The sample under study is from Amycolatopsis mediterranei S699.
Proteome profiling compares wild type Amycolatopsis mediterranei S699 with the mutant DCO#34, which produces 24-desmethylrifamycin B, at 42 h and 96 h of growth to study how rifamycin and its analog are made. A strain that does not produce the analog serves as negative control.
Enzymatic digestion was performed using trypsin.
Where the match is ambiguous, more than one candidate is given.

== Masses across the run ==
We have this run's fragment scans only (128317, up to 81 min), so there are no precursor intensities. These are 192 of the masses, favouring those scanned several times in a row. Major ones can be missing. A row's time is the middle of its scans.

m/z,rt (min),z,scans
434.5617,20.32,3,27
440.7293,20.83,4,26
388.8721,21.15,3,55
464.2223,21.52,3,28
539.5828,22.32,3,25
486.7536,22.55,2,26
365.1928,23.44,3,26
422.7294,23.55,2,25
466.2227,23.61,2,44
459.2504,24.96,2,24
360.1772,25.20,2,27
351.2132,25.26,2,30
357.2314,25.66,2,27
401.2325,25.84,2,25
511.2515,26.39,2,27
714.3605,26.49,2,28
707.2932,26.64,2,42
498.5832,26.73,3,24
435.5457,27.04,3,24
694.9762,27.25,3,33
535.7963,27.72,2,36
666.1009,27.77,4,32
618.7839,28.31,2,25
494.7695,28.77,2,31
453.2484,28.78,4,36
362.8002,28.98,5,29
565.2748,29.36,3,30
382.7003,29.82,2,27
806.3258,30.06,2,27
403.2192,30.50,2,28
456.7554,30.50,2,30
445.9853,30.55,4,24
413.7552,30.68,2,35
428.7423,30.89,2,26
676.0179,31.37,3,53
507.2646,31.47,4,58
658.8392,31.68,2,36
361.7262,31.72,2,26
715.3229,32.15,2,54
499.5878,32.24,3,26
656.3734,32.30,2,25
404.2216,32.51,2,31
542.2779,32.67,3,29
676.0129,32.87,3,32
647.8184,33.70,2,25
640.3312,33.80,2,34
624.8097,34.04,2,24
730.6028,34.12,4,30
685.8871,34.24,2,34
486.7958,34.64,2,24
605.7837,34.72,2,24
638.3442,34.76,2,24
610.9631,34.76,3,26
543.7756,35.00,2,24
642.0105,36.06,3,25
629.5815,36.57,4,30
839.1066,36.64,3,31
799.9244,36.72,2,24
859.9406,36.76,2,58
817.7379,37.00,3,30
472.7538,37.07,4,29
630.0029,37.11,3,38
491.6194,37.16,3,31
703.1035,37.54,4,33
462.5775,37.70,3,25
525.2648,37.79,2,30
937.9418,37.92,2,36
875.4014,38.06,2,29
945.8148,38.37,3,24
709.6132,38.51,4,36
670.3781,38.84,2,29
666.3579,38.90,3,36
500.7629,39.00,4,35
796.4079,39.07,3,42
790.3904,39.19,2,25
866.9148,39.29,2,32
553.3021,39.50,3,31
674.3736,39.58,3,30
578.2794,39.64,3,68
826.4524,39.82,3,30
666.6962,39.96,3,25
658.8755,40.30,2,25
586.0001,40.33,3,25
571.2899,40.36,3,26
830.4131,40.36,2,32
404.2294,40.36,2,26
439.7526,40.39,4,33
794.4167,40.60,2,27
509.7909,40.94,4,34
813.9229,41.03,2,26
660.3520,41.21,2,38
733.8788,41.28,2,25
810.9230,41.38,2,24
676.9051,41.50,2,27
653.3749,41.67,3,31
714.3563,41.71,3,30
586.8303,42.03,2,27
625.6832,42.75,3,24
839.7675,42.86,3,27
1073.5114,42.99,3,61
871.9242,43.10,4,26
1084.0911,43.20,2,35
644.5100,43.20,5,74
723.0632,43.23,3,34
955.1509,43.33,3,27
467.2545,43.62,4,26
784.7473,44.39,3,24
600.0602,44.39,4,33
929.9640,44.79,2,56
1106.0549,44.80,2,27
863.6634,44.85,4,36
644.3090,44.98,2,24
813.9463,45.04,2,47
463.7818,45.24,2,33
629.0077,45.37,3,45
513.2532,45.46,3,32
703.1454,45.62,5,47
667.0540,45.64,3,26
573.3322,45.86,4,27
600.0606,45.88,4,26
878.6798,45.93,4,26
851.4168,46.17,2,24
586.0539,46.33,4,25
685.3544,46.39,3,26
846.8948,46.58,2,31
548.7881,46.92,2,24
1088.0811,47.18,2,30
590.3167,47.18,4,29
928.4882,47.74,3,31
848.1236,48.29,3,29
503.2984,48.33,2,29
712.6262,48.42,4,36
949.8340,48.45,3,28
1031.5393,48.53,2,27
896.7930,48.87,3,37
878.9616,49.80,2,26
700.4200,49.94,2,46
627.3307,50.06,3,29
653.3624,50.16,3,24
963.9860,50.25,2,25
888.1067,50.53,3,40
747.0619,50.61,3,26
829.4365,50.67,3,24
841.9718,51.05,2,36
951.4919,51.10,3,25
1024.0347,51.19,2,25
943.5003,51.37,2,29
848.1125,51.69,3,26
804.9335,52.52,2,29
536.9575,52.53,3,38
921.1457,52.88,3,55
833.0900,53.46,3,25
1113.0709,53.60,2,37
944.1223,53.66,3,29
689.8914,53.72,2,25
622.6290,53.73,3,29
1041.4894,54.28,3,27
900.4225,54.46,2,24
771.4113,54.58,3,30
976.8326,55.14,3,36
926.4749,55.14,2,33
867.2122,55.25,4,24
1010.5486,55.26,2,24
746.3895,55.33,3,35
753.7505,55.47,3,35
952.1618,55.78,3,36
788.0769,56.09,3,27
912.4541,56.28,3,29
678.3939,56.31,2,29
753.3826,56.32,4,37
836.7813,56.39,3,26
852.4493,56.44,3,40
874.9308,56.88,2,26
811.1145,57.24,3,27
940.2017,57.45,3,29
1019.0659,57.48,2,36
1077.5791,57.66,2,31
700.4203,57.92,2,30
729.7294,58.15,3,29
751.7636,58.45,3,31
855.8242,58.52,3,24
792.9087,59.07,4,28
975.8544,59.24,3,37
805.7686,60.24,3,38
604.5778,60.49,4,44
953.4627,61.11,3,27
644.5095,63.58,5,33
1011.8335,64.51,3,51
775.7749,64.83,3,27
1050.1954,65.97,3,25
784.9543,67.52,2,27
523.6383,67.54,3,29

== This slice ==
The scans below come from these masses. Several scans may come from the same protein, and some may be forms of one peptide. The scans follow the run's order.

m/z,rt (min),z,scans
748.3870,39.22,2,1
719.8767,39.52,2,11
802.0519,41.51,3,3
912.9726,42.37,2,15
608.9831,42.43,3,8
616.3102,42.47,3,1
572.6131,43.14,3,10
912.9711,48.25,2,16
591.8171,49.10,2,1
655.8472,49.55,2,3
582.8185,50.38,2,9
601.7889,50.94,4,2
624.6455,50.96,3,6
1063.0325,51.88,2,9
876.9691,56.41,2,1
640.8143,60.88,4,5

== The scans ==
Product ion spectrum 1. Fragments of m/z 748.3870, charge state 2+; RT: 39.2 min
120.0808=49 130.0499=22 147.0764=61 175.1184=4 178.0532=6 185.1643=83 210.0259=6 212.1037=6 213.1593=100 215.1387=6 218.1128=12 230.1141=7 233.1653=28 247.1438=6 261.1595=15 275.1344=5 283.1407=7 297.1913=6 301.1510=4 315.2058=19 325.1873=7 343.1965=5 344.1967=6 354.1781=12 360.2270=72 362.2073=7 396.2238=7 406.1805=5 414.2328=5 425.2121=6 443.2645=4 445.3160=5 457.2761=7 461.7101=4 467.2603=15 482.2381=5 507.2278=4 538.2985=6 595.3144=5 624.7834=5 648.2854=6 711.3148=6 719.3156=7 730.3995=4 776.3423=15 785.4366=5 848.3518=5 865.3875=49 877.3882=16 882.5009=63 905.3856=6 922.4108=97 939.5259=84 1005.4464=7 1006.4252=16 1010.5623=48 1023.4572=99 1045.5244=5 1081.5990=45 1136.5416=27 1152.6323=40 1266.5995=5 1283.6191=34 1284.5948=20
Fragment annotation:
120.0808: imm F
130.0499: y1-NH3
147.0764: y1
185.1643: a2
212.1037: GPG internal
213.1593: b2
215.1387: LT internal
218.1128: y2
233.1653: FL-CO internal
247.1438: VF internal
261.1595: FL internal
275.1344: y3
344.1967: FLT-H2O internal
360.2270: b3
362.2073: FLT internal
406.1805: GPGH[Carbamidomethyl] internal
461.7101: y10 2+
711.3148: y7
865.3875: y9
905.3856: y10-NH3
922.4108: y10
1005.4464: y11-H2O
1006.4252: y11-NH3
1023.4572: y11
1136.5416: y12
1283.6191: y13
Proposed peptide: LVFLTGPGH[Carbamidomethyl]GGQGAQ
Probability correct: 70%
From: FHA domain-containing protein (RAM_25405, A0A9R0UA78), if the peptide is right

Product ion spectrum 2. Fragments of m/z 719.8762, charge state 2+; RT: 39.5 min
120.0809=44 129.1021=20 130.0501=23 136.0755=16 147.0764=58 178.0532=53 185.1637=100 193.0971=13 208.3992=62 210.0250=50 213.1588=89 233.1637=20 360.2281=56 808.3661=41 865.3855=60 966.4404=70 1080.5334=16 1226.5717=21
Fragment annotation:
120.0809: imm F
130.0501: y1-NH3
147.0764: y1
185.1637: a2
213.1588: b2
360.2281: b3
808.3661: y9
865.3855: y10
966.4404: y11
1226.5717: y13
Proposed peptide: LVFLTGPGHGGQGAQ
Probability correct: 90%
From: FHA domain-containing protein (RAM_25405, A0A9R0UA78)

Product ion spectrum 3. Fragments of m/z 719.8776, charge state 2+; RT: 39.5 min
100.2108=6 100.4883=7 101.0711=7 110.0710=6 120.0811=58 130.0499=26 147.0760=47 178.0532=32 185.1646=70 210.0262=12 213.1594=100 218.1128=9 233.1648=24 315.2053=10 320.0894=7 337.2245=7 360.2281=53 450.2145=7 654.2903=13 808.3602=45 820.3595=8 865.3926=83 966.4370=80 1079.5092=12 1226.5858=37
The same precursor as scan 2 and at about the same time. Shared peaks include that scan's b2, b3, y1, y9, y10, y11 and y13.
Fragment annotation:
101.0711: imm Q
110.0710: imm H
120.0811: imm F
130.0499: y1-NH3
147.0760: y1
185.1646: a2
213.1594: b2
218.1128: y2
360.2281: b3
654.2903: y7
808.3602: y9
865.3926: y10
966.4370: y11
1079.5092: y12
1226.5858: y13
Proposed peptide: LVFLTGPGHGGQGAQ
Probability correct: 99%
From: FHA domain-containing protein (RAM_25405, A0A9R0UA78)

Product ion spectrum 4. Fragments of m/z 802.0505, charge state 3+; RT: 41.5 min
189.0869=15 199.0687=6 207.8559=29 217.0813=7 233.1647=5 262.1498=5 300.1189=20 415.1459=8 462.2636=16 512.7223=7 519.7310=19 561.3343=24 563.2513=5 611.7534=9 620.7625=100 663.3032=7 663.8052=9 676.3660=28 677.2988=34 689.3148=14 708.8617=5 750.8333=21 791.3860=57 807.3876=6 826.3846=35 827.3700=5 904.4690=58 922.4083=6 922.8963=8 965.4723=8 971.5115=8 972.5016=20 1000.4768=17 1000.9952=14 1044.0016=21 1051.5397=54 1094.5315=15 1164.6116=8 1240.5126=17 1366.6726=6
Fragment annotation:
189.0869: a2
199.0687: b2-H2O
217.0813: b2
262.1498: y2
300.1189: b3-H2O
415.1459: PDSD internal
462.2636: y4
519.7310: b10 2+
561.3343: y5
563.2513: b11 2+
611.7534: b12-H2O 2+
620.7625: b12 2+
676.3660: y6
677.2988: b13 2+
689.3148: b7
750.8333: b14 2+
791.3860: y7
807.3876: b15 2+
826.3846: b8
904.4690: y8
922.4083: b17 2+
1000.4768: y18 2+
1044.0016: y19 2+
1051.5397: y9
1094.5315: y20 2+
1164.6116: y10
1240.5126: b12
1366.6726: y12
Proposed peptide: DTTSAGRHPDSDIFLDDVTVSR
Probability correct: 99%
From: FHA domain-containing protein (RAM_25405, A0A9R0UA78)

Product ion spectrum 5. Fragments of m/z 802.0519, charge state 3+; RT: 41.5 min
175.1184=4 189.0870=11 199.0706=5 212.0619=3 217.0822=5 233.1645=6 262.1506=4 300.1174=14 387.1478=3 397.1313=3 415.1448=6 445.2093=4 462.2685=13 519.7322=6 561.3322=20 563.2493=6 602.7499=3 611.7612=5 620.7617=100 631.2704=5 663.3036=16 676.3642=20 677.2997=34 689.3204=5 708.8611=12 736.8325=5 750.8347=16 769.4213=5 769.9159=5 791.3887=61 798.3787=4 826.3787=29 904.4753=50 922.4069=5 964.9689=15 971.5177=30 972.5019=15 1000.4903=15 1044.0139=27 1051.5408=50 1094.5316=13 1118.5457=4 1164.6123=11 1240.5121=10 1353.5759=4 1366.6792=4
Same precursor as scan 4 and at about the same time. Shared peaks include scan 4's y7, y8, y9, y10, y12, y18 2+, y19 2+ and y20 2+.
Fragment annotation:
175.1184: y1
189.0870: a2
199.0706: b2-H2O
217.0822: b2
262.1506: y2
300.1174: b3-H2O
387.1478: b4-H2O
415.1448: PDSD internal
462.2685: y4
519.7322: b10 2+
561.3322: y5
563.2493: b11 2+
611.7612: b12-H2O 2+
620.7617: b12 2+
676.3642: y6
677.2997: b13 2+
689.3204: b7
750.8347: b14 2+
791.3887: y7
798.3787: b15-H2O 2+
826.3787: b8
904.4753: y8
922.4069: b17 2+
964.9689: y17 2+
1000.4903: y18 2+
1044.0139: y19 2+
1051.5408: y9
1094.5316: y20 2+
1164.6123: y10
1240.5121: b12
1366.6792: y12
Proposed peptide: DTTSAGRHPDSDIFLDDVTVSR
Probability correct: 99%
From: FHA domain-containing protein (RAM_25405, A0A9R0UA78)

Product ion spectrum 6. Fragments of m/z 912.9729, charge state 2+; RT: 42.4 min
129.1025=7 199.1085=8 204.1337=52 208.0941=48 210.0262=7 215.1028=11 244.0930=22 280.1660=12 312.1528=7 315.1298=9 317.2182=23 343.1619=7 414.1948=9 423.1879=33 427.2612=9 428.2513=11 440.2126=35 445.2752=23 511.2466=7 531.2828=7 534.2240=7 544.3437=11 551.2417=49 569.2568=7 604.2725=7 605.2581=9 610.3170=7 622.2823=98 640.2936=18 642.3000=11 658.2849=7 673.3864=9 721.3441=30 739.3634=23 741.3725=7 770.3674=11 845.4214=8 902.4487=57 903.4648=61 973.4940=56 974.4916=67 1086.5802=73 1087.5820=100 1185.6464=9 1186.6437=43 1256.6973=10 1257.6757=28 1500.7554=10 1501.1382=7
Fragment annotation:
129.1025: y1-H2O
199.1085: a2
204.1337: y2
215.1028: VD internal
244.0930: DQ internal
312.1528: PVD internal
315.1298: DQA internal
317.2182: y3
343.1619: VDQ internal
414.1948: VDQA internal
423.1879: b4-H2O
428.2513: y4-NH3
440.2126: PVDQ internal
445.2752: y4
544.3437: y5
551.2417: b5-H2O
569.2568: b5
610.3170: PVDQAV internal
622.2823: b6-H2O
640.2936: b6
673.3864: y6
721.3441: b7-H2O
739.3634: b7
902.4487: y9
973.4940: y10
974.4916: y10 isotope
1086.5802: y11
1185.6464: y12
1256.6973: y13
Proposed peptide: EPVDQAVLAGGDEVQIGK
Probability correct: 99%
From: FHA domain-containing protein (RAM_25405, A0A9R0UA78)

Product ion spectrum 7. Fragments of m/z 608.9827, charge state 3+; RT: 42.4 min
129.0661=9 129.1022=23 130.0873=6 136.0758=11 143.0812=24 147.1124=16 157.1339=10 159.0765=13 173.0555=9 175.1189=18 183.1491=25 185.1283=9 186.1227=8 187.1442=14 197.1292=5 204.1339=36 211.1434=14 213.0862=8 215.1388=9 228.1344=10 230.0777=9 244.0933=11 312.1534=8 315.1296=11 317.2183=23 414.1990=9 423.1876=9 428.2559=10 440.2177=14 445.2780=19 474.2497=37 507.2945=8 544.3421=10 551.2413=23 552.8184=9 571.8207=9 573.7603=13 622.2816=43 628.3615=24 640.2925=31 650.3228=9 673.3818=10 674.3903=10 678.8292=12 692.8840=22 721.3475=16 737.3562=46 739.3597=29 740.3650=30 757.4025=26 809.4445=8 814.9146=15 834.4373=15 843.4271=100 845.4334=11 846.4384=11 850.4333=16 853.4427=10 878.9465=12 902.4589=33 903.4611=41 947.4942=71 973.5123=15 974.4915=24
Same neutral mass as scan 6, at another charge and at about the same time. Recurring here: scan 6's b6, b7, y2, y3, y4, y5, y6 and y9.
Fragment annotation:
129.1022: y1-H2O
130.0873: y1-NH3
147.1124: y1
186.1227: y2-H2O
204.1339: y2
230.0777: GGD internal
312.1534: PVD internal
315.1296: DQA internal
317.2183: y3
414.1990: VDQA internal
423.1876: b4-H2O
428.2559: y4-NH3
445.2780: y4
544.3421: y5
551.2413: b5-H2O
622.2816: b6-H2O
640.2925: b6
673.3818: y6
692.8840: y14 2+
721.3475: b7-H2O
739.3597: b7
834.4373: b8-H2O
845.4334: y8
846.4384: y8 isotope
902.4589: y9
Proposed peptide: EPVDQAVLAGGDEVQIGK
Probability correct: 99%
From: FHA domain-containing protein (RAM_25405, A0A9R0UA78)

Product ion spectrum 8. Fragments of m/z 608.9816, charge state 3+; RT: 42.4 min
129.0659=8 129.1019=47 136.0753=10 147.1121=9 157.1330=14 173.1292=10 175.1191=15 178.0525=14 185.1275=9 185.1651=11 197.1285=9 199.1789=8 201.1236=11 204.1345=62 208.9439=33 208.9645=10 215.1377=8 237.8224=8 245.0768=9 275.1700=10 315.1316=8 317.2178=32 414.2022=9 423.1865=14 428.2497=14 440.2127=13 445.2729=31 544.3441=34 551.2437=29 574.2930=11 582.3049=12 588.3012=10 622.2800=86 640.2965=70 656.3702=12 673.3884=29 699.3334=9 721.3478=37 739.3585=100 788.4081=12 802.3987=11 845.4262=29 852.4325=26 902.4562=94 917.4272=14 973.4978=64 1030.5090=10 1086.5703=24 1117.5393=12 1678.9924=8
Same precursor as scan 7 and at about the same time. Recurring here: scan 7's y1, y2, y3, y4, y5, y6, y8 and y9.
Fragment annotation:
129.0659: AG internal
129.1019: y1-H2O
147.1121: y1
157.1330: LA-CO internal
185.1275: LA internal
197.1285: PV internal
204.1345: y2
245.0768: DE internal
315.1316: DQA internal
317.2178: y3
423.1865: b4-H2O
428.2497: y4-NH3
440.2127: PVDQ internal
445.2729: y4
544.3441: y5
551.2437: b5-H2O
622.2800: b6-H2O
640.2965: b6
656.3702: y6-NH3
673.3884: y6
721.3478: b7-H2O
739.3585: b7
788.4081: y7
845.4262: y8
852.4325: b8
902.4562: y9
973.4978: y10
1086.5703: y11
Proposed peptide: EPVDQAVLAGGDEVQIGK
Probability correct: 99%
From: FHA domain-containing protein (RAM_25405, A0A9R0UA78)

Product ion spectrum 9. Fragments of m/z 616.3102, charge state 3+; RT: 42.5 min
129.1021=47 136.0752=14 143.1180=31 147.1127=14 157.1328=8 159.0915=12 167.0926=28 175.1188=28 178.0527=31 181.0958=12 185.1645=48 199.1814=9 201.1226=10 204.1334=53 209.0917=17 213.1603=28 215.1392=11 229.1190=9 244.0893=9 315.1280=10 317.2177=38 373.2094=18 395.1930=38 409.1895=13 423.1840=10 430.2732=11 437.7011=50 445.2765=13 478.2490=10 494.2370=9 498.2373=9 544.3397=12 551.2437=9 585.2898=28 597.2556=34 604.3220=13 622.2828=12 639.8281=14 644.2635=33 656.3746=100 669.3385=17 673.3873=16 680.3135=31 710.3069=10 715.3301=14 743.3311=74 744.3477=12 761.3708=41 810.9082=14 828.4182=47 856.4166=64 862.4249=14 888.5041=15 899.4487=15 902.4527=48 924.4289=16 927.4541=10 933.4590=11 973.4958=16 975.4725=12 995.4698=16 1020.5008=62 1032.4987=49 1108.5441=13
Relative to scan 6, the neutral mass is about 21.98 Da heavier. Recurring here: that scan's y2, y3, y4, y5 and y6. Moved by the same mass: that scan's y9 to 924.4289, y10 to 995.4698, y11 to 1108.5441.
Fragment annotation:
129.1021: y1-H2O
147.1127: y1
204.1334: y2
209.0917: b2-H2O
315.1280: DQA internal
317.2177: y3
423.1840: b4-H2O
445.2765: y4
498.2373: y10 2+
544.3397: y5
551.2437: b5-H2O
604.3220: y12 2+
622.2828: b6-H2O
639.8281: y13 2+
673.3873: y6
761.3708: y15 2+
810.9082: y16 2+
924.4289: y9
995.4698: y10
1020.5008: b11-NH3
1108.5441: y11
Proposed peptide: EPVDQAVLAGGDEVQIGK with a sodium ion in place of a proton (+21.982 Da); the site is not settled
Probability correct: 90%
From: FHA domain-containing protein (RAM_25405, A0A9R0UA78)

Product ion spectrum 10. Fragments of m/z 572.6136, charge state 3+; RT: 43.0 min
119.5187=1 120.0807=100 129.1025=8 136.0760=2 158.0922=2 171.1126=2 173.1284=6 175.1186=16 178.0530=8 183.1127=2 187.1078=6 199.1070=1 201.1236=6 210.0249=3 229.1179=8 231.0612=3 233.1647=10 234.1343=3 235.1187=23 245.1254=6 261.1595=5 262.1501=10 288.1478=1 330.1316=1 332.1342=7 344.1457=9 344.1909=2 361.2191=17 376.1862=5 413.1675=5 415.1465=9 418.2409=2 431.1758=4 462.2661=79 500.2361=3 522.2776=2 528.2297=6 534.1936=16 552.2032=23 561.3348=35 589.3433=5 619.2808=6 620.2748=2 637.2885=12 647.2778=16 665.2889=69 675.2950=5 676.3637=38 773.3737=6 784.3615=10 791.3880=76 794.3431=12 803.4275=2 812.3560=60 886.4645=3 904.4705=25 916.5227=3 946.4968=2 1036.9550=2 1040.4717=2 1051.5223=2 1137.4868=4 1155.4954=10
Compared with scan 4, the neutral mass is about 688.31 Da lighter. Shared peaks include that scan's y2, y4, y5, y6, y7 and y8. Moved by the same mass: that scan's b12 to 552.2032 (b5 here).
Fragment annotation:
120.0807: imm F
158.0922: y1-NH3
173.1284: VT-CO internal
175.1186: y1
183.1127: VT-H2O internal
187.1078: VS internal
201.1236: VT internal
229.1179: DI internal
231.0612: DD internal
233.1647: IF-CO internal
235.1187: b2
245.1254: y2-NH3
261.1595: IF internal
262.1501: y2
330.1316: DDV internal
332.1342: b3-H2O
344.1457: LDD internal
344.1909: y3-NH3
361.2191: y3
376.1862: DIF internal
415.1465: PDSD internal
431.1758: DSDI internal
462.2661: y4
528.2297: PDSDI internal
534.1936: b5-H2O
552.2032: b5
561.3348: y5
637.2885: a6
647.2778: b6-H2O
665.2889: b6
675.2950: PDSDIF internal
676.3637: y6
773.3737: y7-H2O
784.3615: a7
791.3880: y7
794.3431: b7-H2O
812.3560: b7
886.4645: y8-H2O
904.4705: y8
1040.4717: b9
1137.4868: b10-H2O
1155.4954: b10
Proposed peptide: HPDSDIFLDDVTVSR
Probability correct: 99%
From: FHA domain-containing protein (RAM_25405, A0A9R0UA78)

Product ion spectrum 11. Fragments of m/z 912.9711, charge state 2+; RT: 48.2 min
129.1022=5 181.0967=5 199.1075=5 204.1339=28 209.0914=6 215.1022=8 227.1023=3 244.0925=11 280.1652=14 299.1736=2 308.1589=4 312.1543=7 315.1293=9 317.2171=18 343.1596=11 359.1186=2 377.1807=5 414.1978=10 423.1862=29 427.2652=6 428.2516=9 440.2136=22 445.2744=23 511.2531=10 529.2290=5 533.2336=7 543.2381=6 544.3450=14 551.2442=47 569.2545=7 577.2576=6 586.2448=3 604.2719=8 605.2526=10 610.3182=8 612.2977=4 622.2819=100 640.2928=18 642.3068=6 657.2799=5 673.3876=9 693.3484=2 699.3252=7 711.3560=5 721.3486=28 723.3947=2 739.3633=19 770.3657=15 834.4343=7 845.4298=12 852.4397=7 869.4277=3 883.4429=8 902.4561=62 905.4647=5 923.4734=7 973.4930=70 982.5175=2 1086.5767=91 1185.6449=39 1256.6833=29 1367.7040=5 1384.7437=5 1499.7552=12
The same neutral mass as scan 7, at another charge, but 6 min later. Recurring here: that scan's b7, y2, y3, y4, y5, y6, y8 and y9.
Fragment annotation:
129.1022: y1-H2O
199.1075: a2
204.1339: y2
209.0914: b2-H2O
215.1022: VD internal
227.1023: b2
244.0925: DQ internal
308.1589: b3-H2O
312.1543: PVD internal
315.1293: DQA internal
317.2171: y3
343.1596: VDQ internal
359.1186: GGDE internal
414.1978: VDQA internal
423.1862: b4-H2O
427.2652: y4-H2O
428.2516: y4-NH3
440.2136: PVDQ internal
445.2744: y4
511.2531: PVDQA internal
544.3450: y5
551.2442: b5-H2O
569.2545: b5
610.3182: PVDQAV internal
612.2977: a6
622.2819: b6-H2O
640.2928: b6
673.3876: y6
721.3486: b7-H2O
739.3633: b7
834.4343: b8-H2O
845.4298: y8
852.4397: b8
902.4561: y9
905.4647: b9-H2O
923.4734: b9
973.4930: y10
1086.5767: y11
1185.6449: y12
1256.6833: y13
1367.7040: y14-NH3
1384.7437: y14
1499.7552: y15
Proposed peptide: EPVDQAVLAGGDEVQIGK
Probability correct: 99%
From: FHA domain-containing protein (RAM_25405, A0A9R0UA78)

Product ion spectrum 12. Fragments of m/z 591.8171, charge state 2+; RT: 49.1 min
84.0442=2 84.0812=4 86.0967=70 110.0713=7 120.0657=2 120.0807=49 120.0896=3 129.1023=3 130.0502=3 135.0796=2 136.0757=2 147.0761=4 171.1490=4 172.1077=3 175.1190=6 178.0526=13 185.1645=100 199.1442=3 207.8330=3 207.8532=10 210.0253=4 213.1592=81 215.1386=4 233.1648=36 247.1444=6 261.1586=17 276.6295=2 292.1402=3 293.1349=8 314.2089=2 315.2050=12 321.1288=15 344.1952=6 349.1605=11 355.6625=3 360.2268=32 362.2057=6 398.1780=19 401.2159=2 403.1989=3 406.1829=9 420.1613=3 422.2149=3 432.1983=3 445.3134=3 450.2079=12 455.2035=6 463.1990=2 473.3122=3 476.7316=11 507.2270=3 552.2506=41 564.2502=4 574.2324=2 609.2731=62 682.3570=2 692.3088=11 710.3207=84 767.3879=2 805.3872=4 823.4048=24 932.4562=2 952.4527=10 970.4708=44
Against scan 2, this peptide measures about 256.12 Da lighter. Recurring here: that scan's b2, b3 and y1. Moved by the same mass: that scan's y9 to 552.2506 (y6 here), y10 to 609.2731 (y7 here), y11 to 710.3207 (y8 here), y13 to 970.4708 (y10 here).
Fragment annotation:
84.0442: imm Q-NH3
86.0967: imm L/I
110.0713: imm H
120.0807: imm F
130.0502: y1-NH3
147.0761: y1
185.1645: a2
213.1592: b2
215.1386: LT internal
233.1648: FL-CO internal
247.1444: VF internal
261.1586: FL internal
276.6295: y6 2+
292.1402: PGH internal
344.1952: FLT-H2O internal
349.1605: GPGH internal
355.6625: y8 2+
360.2268: b3
362.2057: FLT internal
398.1780: y4
403.1989: y9-H2O 2+
406.1829: PGHGG internal
445.3134: a4
455.2035: y5
473.3122: b4
476.7316: y10-H2O 2+
552.2506: y6
609.2731: y7
692.3088: y8-H2O
710.3207: y8
805.3872: y9-H2O
823.4048: y9
970.4708: y10
Proposed peptide: LVFLTGPGHGGQ
Probability correct: 99%
From: FHA domain-containing protein (RAM_25405, A0A9R0UA78)

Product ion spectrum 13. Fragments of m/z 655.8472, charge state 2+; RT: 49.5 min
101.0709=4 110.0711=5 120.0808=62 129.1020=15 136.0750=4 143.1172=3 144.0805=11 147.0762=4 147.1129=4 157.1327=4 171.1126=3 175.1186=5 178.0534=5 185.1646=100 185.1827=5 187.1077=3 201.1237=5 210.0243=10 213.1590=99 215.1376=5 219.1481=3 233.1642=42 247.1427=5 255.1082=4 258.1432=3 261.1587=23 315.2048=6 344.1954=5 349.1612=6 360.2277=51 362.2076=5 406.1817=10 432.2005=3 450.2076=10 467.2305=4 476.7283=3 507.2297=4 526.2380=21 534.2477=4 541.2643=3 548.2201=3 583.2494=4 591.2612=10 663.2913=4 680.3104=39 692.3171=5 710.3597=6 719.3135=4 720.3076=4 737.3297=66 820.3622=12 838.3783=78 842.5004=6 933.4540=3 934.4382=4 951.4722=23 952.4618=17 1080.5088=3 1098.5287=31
Relative to scan 2, the neutral mass is about 128.06 Da lighter. Shared peaks include that scan's b2 and b3. Moved by the same mass: that scan's y9 to 680.3104 (y8 here), y10 to 737.3297 (y9 here), y11 to 838.3783 (y10 here), y13 to 1098.5287 (y12 here).
Fragment annotation:
101.0709: imm Q
110.0711: imm H
120.0808: imm F
147.0762: y2
185.1646: a2
213.1590: b2
215.1376: LT internal
219.1481: VF-CO internal
233.1642: FL-CO internal
247.1427: VF internal
261.1587: FL internal
344.1954: FLT-H2O internal
349.1612: GPGH internal
360.2277: b3
362.2076: FLT internal
406.1817: PGHGG internal
467.2305: y11-H2O 2+
526.2380: y6
583.2494: y7
663.2913: y8-NH3
680.3104: y8
720.3076: y9-NH3
737.3297: y9
820.3622: y10-H2O
838.3783: y10
933.4540: y11-H2O
934.4382: y11-NH3
951.4722: y11
1080.5088: y12-H2O
1098.5287: y12
Proposed peptide: LVFLTGPGHGGQGA
Probability correct: 99%
From: FHA domain-containing protein (RAM_25405, A0A9R0UA78)

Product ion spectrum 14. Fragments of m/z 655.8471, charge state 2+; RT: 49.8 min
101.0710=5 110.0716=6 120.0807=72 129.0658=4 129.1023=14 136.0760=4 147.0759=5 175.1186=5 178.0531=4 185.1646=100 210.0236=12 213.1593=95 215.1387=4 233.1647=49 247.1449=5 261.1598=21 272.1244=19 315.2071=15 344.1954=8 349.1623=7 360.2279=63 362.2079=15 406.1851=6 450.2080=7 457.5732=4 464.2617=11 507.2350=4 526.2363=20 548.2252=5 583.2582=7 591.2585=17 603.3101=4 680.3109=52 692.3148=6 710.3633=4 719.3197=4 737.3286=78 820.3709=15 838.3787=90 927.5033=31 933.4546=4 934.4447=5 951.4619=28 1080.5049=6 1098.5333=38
The same precursor as scan 13 and at about the same time. Shared peaks include scan 13's y2, y6, y7, y8, y9, y10, y11 and y12.
Fragment annotation:
101.0710: imm Q
110.0716: imm H
120.0807: imm F
129.0658: y2-H2O
147.0759: y2
185.1646: a2
213.1593: b2
215.1387: LT internal
233.1647: FL-CO internal
247.1449: VF internal
261.1598: FL internal
344.1954: FLT-H2O internal
349.1623: GPGH internal
360.2279: b3
362.2079: FLT internal
406.1851: PGHGG internal
526.2363: y6
583.2582: y7
680.3109: y8
737.3286: y9
820.3709: y10-H2O
838.3787: y10
933.4546: y11-H2O
934.4447: y11-NH3
951.4619: y11
1098.5333: y12
Proposed peptide: LVFLTGPGHGGQGA
Probability correct: 99%
From: FHA domain-containing protein (RAM_25405, A0A9R0UA78)

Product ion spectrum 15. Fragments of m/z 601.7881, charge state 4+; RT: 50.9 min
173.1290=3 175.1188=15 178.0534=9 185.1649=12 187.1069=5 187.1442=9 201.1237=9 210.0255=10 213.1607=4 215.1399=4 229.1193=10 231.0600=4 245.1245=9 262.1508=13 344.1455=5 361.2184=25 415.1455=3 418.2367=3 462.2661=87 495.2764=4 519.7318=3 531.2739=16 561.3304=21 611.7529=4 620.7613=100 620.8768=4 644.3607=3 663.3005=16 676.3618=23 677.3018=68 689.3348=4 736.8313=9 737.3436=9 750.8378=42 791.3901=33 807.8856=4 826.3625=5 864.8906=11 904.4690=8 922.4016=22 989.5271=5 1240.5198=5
The same neutral mass as scan 4, in a different charge state, but 9 min later. The peaks in common include that scan's b14 2+, b17 2+, y2, y4, y5, y6, y7 and y8.
Fragment annotation:
173.1290: VT-CO internal
175.1188: y1
187.1069: VS internal
201.1237: VT internal
229.1193: DI internal
231.0600: DD internal
245.1245: y2-NH3
262.1508: y2
344.1455: LDD internal
361.2184: y3
415.1455: PDSD internal
462.2661: y4
519.7318: b10 2+
561.3304: y5
611.7529: b12-H2O 2+
620.7613: b12 2+
676.3618: y6
677.3018: b13 2+
750.8378: b14 2+
791.3901: y7
864.8906: b16 2+
904.4690: y8
922.4016: b17 2+
1240.5198: b12
Proposed peptide: DTTSAGRHPDSDIFLDDVTVSR
Probability correct: 99%
From: FHA domain-containing protein (RAM_25405, A0A9R0UA78)

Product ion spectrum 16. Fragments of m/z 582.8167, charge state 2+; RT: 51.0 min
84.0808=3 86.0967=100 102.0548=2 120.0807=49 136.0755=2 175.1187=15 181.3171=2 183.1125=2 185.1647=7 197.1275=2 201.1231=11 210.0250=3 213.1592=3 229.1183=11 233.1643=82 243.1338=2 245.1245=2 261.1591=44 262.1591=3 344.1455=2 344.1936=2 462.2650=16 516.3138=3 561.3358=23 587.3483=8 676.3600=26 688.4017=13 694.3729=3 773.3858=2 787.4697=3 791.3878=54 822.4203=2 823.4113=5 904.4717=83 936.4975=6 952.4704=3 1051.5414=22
Compared with scan 10, this peptide measures about 551.20 Da lighter. Recurring here: scan 10's y1, y4, y5, y6, y7 and y8. Shifted by that mass: scan 10's b7 to 261.1591 (b2 here).
Fragment annotation:
86.0967: imm L/I
120.0807: imm F
175.1187: y1
183.1125: VT-H2O internal
201.1231: VT internal
229.1183: LD internal
233.1643: a2
245.1245: y2-NH3
261.1591: b2
344.1455: LDD internal
344.1936: y3-NH3
462.2650: y4
561.3358: y5
676.3600: y6
791.3878: y7
904.4717: y8
1051.5414: y9
Proposed peptide: IFLDDVTVSR
Probability correct: 99%
From: FHA domain-containing protein (RAM_25405, A0A9R0UA78)

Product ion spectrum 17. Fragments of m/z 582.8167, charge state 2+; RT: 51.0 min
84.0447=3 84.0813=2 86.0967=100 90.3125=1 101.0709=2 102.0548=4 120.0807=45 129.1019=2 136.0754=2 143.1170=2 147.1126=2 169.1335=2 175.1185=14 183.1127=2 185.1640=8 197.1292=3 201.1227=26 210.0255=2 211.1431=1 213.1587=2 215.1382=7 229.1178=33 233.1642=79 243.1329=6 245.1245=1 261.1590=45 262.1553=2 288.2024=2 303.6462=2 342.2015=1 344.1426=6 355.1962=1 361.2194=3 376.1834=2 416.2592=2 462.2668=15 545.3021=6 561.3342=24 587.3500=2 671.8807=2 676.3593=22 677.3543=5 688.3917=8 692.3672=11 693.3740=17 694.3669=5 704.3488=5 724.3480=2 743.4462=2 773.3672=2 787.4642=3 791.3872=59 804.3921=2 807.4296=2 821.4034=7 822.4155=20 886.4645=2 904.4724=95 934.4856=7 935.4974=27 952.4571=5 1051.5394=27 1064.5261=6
The same precursor as scan 16 and at about the same time. Shared peaks include scan 16's b2, y1, y4, y5, y6, y7, y8 and y9.
Fragment annotation:
86.0967: imm L/I
120.0807: imm F
175.1185: y1
183.1127: VT-H2O internal
201.1227: VT internal
229.1178: LD internal
233.1642: a2
245.1245: y2-NH3
261.1590: b2
344.1426: LDD internal
361.2194: y3
376.1834: FLD internal
462.2668: y4
561.3342: y5
676.3593: y6
791.3872: y7
886.4645: y8-H2O
904.4724: y8
1051.5394: y9
Proposed peptide: IFLDDVTVSR
Probability correct: 99%
From: FHA domain-containing protein (RAM_25405, A0A9R0UA78)

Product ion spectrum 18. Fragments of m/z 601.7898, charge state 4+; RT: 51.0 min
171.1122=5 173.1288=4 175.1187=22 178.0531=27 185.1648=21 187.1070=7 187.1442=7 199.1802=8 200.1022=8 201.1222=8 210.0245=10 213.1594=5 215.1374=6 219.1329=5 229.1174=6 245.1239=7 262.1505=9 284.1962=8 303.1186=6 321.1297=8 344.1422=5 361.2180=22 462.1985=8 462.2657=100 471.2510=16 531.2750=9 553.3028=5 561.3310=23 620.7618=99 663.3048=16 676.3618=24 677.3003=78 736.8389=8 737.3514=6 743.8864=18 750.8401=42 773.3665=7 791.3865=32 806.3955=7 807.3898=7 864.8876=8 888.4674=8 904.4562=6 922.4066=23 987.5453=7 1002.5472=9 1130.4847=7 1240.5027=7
The same neutral mass as scan 4, at another charge, but 10 min later. Shared peaks include scan 4's b14 2+, b15 2+, b17 2+, y2, y4, y5, y6 and y7.
Fragment annotation:
173.1288: VT-CO internal
175.1187: y1
187.1070: VS internal
201.1222: VT internal
229.1174: DI internal
245.1239: y2-NH3
262.1505: y2
344.1422: LDD internal
361.2180: y3
462.2657: y4
561.3310: y5
620.7618: b12 2+
676.3618: y6
677.3003: b13 2+
750.8401: b14 2+
773.3665: y7-H2O
791.3865: y7
807.3898: b15 2+
864.8876: b16 2+
922.4066: b17 2+
1240.5027: b12
Proposed peptide: DTTSAGRHPDSDIFLDDVTVSR
Probability correct: 90%
From: FHA domain-containing protein (RAM_25405, A0A9R0UA78)

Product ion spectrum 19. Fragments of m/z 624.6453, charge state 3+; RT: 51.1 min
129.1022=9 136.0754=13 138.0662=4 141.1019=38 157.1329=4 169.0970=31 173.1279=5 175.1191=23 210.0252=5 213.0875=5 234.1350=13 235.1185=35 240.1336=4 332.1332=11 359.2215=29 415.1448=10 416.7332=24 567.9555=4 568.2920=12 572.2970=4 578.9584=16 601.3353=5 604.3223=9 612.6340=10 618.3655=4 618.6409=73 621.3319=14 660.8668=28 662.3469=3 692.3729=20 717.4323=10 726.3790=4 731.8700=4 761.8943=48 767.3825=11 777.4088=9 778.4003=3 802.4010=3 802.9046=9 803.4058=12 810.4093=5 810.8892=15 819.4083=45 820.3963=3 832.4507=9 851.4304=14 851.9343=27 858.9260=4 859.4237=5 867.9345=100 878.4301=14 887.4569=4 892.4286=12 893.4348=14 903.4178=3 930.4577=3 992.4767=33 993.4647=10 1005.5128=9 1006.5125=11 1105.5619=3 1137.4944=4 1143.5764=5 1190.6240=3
Against scan 10, the neutral mass is about 156.10 Da heavier. Recurring here: scan 10's b2 and y1. Shifted by that mass: that scan's y4 to 618.3655 (y5 here), y5 to 717.4323 (y6 here).
Fragment annotation:
175.1191: y1
213.0875: PD internal
235.1185: b2
332.1332: b3-H2O
359.2215: y6 2+
415.1448: PDSD internal
416.7332: y7 2+
578.9584: y15 3+
601.3353: y5-NH3
604.3223: y10 2+
618.3655: y5
618.6409: precursor-H2O 3+
660.8668: y11 2+
717.4323: y6
761.8943: y13 2+
810.4093: y14-H2O 2+
810.8892: y14-NH3 2+
819.4083: y14 2+
858.9260: y15-H2O 2+
859.4237: y15-NH3 2+
867.9345: y15 2+
930.4577: y8-NH3
1137.4944: b10-H2O
1190.6240: y10-NH3
Proposed peptide: HPDSDIFLDDVTVSRR
Probability correct: 99%
From: FHA domain-containing protein (RAM_25405, A0A9R0UA78)

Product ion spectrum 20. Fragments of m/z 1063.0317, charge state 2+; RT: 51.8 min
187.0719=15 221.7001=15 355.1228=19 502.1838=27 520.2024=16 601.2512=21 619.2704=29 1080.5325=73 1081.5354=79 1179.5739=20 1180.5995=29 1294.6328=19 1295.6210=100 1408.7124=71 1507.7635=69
Fragment annotation:
187.0719: b2
355.1228: b4-H2O
520.2024: b5
619.2704: b6
1080.5325: y10
1081.5354: y10 isotope
1294.6328: y12
Proposed peptide: EGGEFVVIDVGSLNGTYVNR
Probability correct: 90%
From: FHA domain-containing protein (RAM_25405, A0A9R0UA78)

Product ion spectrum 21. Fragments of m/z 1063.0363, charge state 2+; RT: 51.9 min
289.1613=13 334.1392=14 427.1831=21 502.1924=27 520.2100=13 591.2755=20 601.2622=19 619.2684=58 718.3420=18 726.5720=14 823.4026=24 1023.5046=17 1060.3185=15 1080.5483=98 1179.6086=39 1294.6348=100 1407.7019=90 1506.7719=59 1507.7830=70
The same precursor as scan 20 and at about the same time. The peaks in common include that scan's b5, b6, y10 and y12.
Fragment annotation:
289.1613: y2
334.1392: GEF internal
502.1924: b5-H2O
520.2100: b5
591.2755: a6
601.2622: b6-H2O
619.2684: b6
718.3420: b7
823.4026: y7
1023.5046: y9
1080.5483: y10
1179.6086: y11
1294.6348: y12
1407.7019: y13
1506.7719: y14
1507.7830: y14 isotope
Proposed peptide: EGGEFVVIDVGSLNGTYVNR
Probability correct: 90%
From: FHA domain-containing protein (RAM_25405, A0A9R0UA78)

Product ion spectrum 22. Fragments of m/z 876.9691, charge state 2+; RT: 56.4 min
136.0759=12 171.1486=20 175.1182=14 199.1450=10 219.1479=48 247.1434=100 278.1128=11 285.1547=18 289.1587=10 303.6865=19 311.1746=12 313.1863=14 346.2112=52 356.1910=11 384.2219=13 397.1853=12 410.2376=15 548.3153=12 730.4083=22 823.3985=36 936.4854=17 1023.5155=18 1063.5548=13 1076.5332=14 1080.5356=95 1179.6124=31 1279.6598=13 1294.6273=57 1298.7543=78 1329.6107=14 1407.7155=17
Compared with scan 20, the neutral mass is about 372.13 Da lighter. Recurring here: that scan's y10 and y12. Moved by the same mass: scan 20's b6 to 247.1434 (b2 here).
Fragment annotation:
136.0759: imm Y
171.1486: VV-CO internal
175.1182: y1
199.1450: VV internal
219.1479: a2
247.1434: b2
285.1547: LNG internal
289.1587: y2
346.2112: b3
730.4083: b7
823.3985: y7
936.4854: y8
1023.5155: y9
1080.5356: y10
1179.6124: y11
1294.6273: y12
1407.7155: y13
Proposed peptide: FVVIDVGSLNGTYVNR
Probability correct: 99%
From: FHA domain-containing protein (RAM_25405, A0A9R0UA78)

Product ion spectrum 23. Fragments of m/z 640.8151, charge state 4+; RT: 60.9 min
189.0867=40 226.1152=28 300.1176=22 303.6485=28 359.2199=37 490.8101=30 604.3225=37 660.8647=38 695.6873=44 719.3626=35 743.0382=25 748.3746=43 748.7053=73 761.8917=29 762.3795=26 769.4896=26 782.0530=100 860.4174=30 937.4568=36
Against scan 19, the neutral mass is about 688.32 Da heavier. The peaks in common include that scan's y6 2+, y10 2+, y11 2+ and y13 2+.
Fragment annotation:
189.0867: a2
300.1176: b3-H2O
359.2199: y6 2+
604.3225: y10 2+
660.8647: y11 2+
695.6873: y18 3+
719.3626: y19 3+
748.3746: y20 3+
748.7053: y20 3+ isotope
761.8917: y13 2+
782.0530: y21 3+
Proposed peptide: DTTSAGRHPDSDIFLDDVTVSRR
Probability correct: 90%
From: FHA domain-containing protein (RAM_25405, A0A9R0UA78)

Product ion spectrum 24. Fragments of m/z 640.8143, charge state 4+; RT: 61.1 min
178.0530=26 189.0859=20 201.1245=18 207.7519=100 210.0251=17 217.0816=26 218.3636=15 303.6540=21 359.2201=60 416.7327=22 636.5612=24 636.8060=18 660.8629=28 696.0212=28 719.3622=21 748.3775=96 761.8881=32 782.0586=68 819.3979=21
The same precursor as scan 23 and at about the same time. Shared peaks include scan 23's y6 2+, y11 2+, y13 2+, y19 3+, y20 3+ and y21 3+.
Fragment annotation:
189.0859: a2
217.0816: b2
359.2201: y6 2+
416.7327: y7 2+
636.5612: precursor-NH3 4+
636.8060: precursor-NH3 4+ isotope
660.8629: y11 2+
719.3622: y19 3+
748.3775: y20 3+
761.8881: y13 2+
782.0586: y21 3+
819.3979: y14 2+
Proposed peptide: DTTSAGRHPDSDIFLDDVTVSRR
Probability correct: 90%
From: FHA domain-containing protein (RAM_25405, A0A9R0UA78)

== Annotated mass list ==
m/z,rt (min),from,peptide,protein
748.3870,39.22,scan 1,LVFLTGPGH[Carbamidomethyl]GGQGAQ (uncertain),"FHA domain-containing protein (A0A9R0UA78), if the peptide is right"
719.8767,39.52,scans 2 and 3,LVFLTGPGHGGQGAQ,FHA domain-containing protein (A0A9R0UA78)
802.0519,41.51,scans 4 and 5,DTTSAGRHPDSDIFLDDVTVSR,FHA domain-containing protein (A0A9R0UA78)
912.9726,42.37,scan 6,EPVDQAVLAGGDEVQIGK,FHA domain-containing protein (A0A9R0UA78)
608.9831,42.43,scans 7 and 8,EPVDQAVLAGGDEVQIGK,FHA domain-containing protein (A0A9R0UA78)
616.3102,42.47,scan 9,EPVDQAVLAGGDEVQIGK + a sodium ion in place of a proton (+21.982 Da) (site open),FHA domain-containing protein (A0A9R0UA78)
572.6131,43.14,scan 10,HPDSDIFLDDVTVSR,FHA domain-containing protein (A0A9R0UA78)
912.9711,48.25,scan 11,EPVDQAVLAGGDEVQIGK,FHA domain-containing protein (A0A9R0UA78)
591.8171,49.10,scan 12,LVFLTGPGHGGQ,FHA domain-containing protein (A0A9R0UA78)
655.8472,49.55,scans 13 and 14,LVFLTGPGHGGQGA,FHA domain-containing protein (A0A9R0UA78)
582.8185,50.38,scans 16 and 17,IFLDDVTVSR,FHA domain-containing protein (A0A9R0UA78)
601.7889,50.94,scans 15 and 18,DTTSAGRHPDSDIFLDDVTVSR,FHA domain-containing protein (A0A9R0UA78)
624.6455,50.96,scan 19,HPDSDIFLDDVTVSRR,FHA domain-containing protein (A0A9R0UA78)
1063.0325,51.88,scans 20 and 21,EGGEFVVIDVGSLNGTYVNR,FHA domain-containing protein (A0A9R0UA78)
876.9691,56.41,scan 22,FVVIDVGSLNGTYVNR,FHA domain-containing protein (A0A9R0UA78)
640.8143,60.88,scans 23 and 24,DTTSAGRHPDSDIFLDDVTVSRR,FHA domain-containing protein (A0A9R0UA78)

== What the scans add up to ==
- Scans 2, 3, 4, 5, 6, 7, 8, 9, 10, 11, 12, 13, 14, 15, 16, 17, 18, 19, 20, 21, 22, 23 and 24: 11 peptides of FHA domain-containing protein (RAM_25405, A0A9R0UA78). These scans cover residues 71-93, 100-137 and 140-154 of its 154 residues. Scan 1 may belong here too.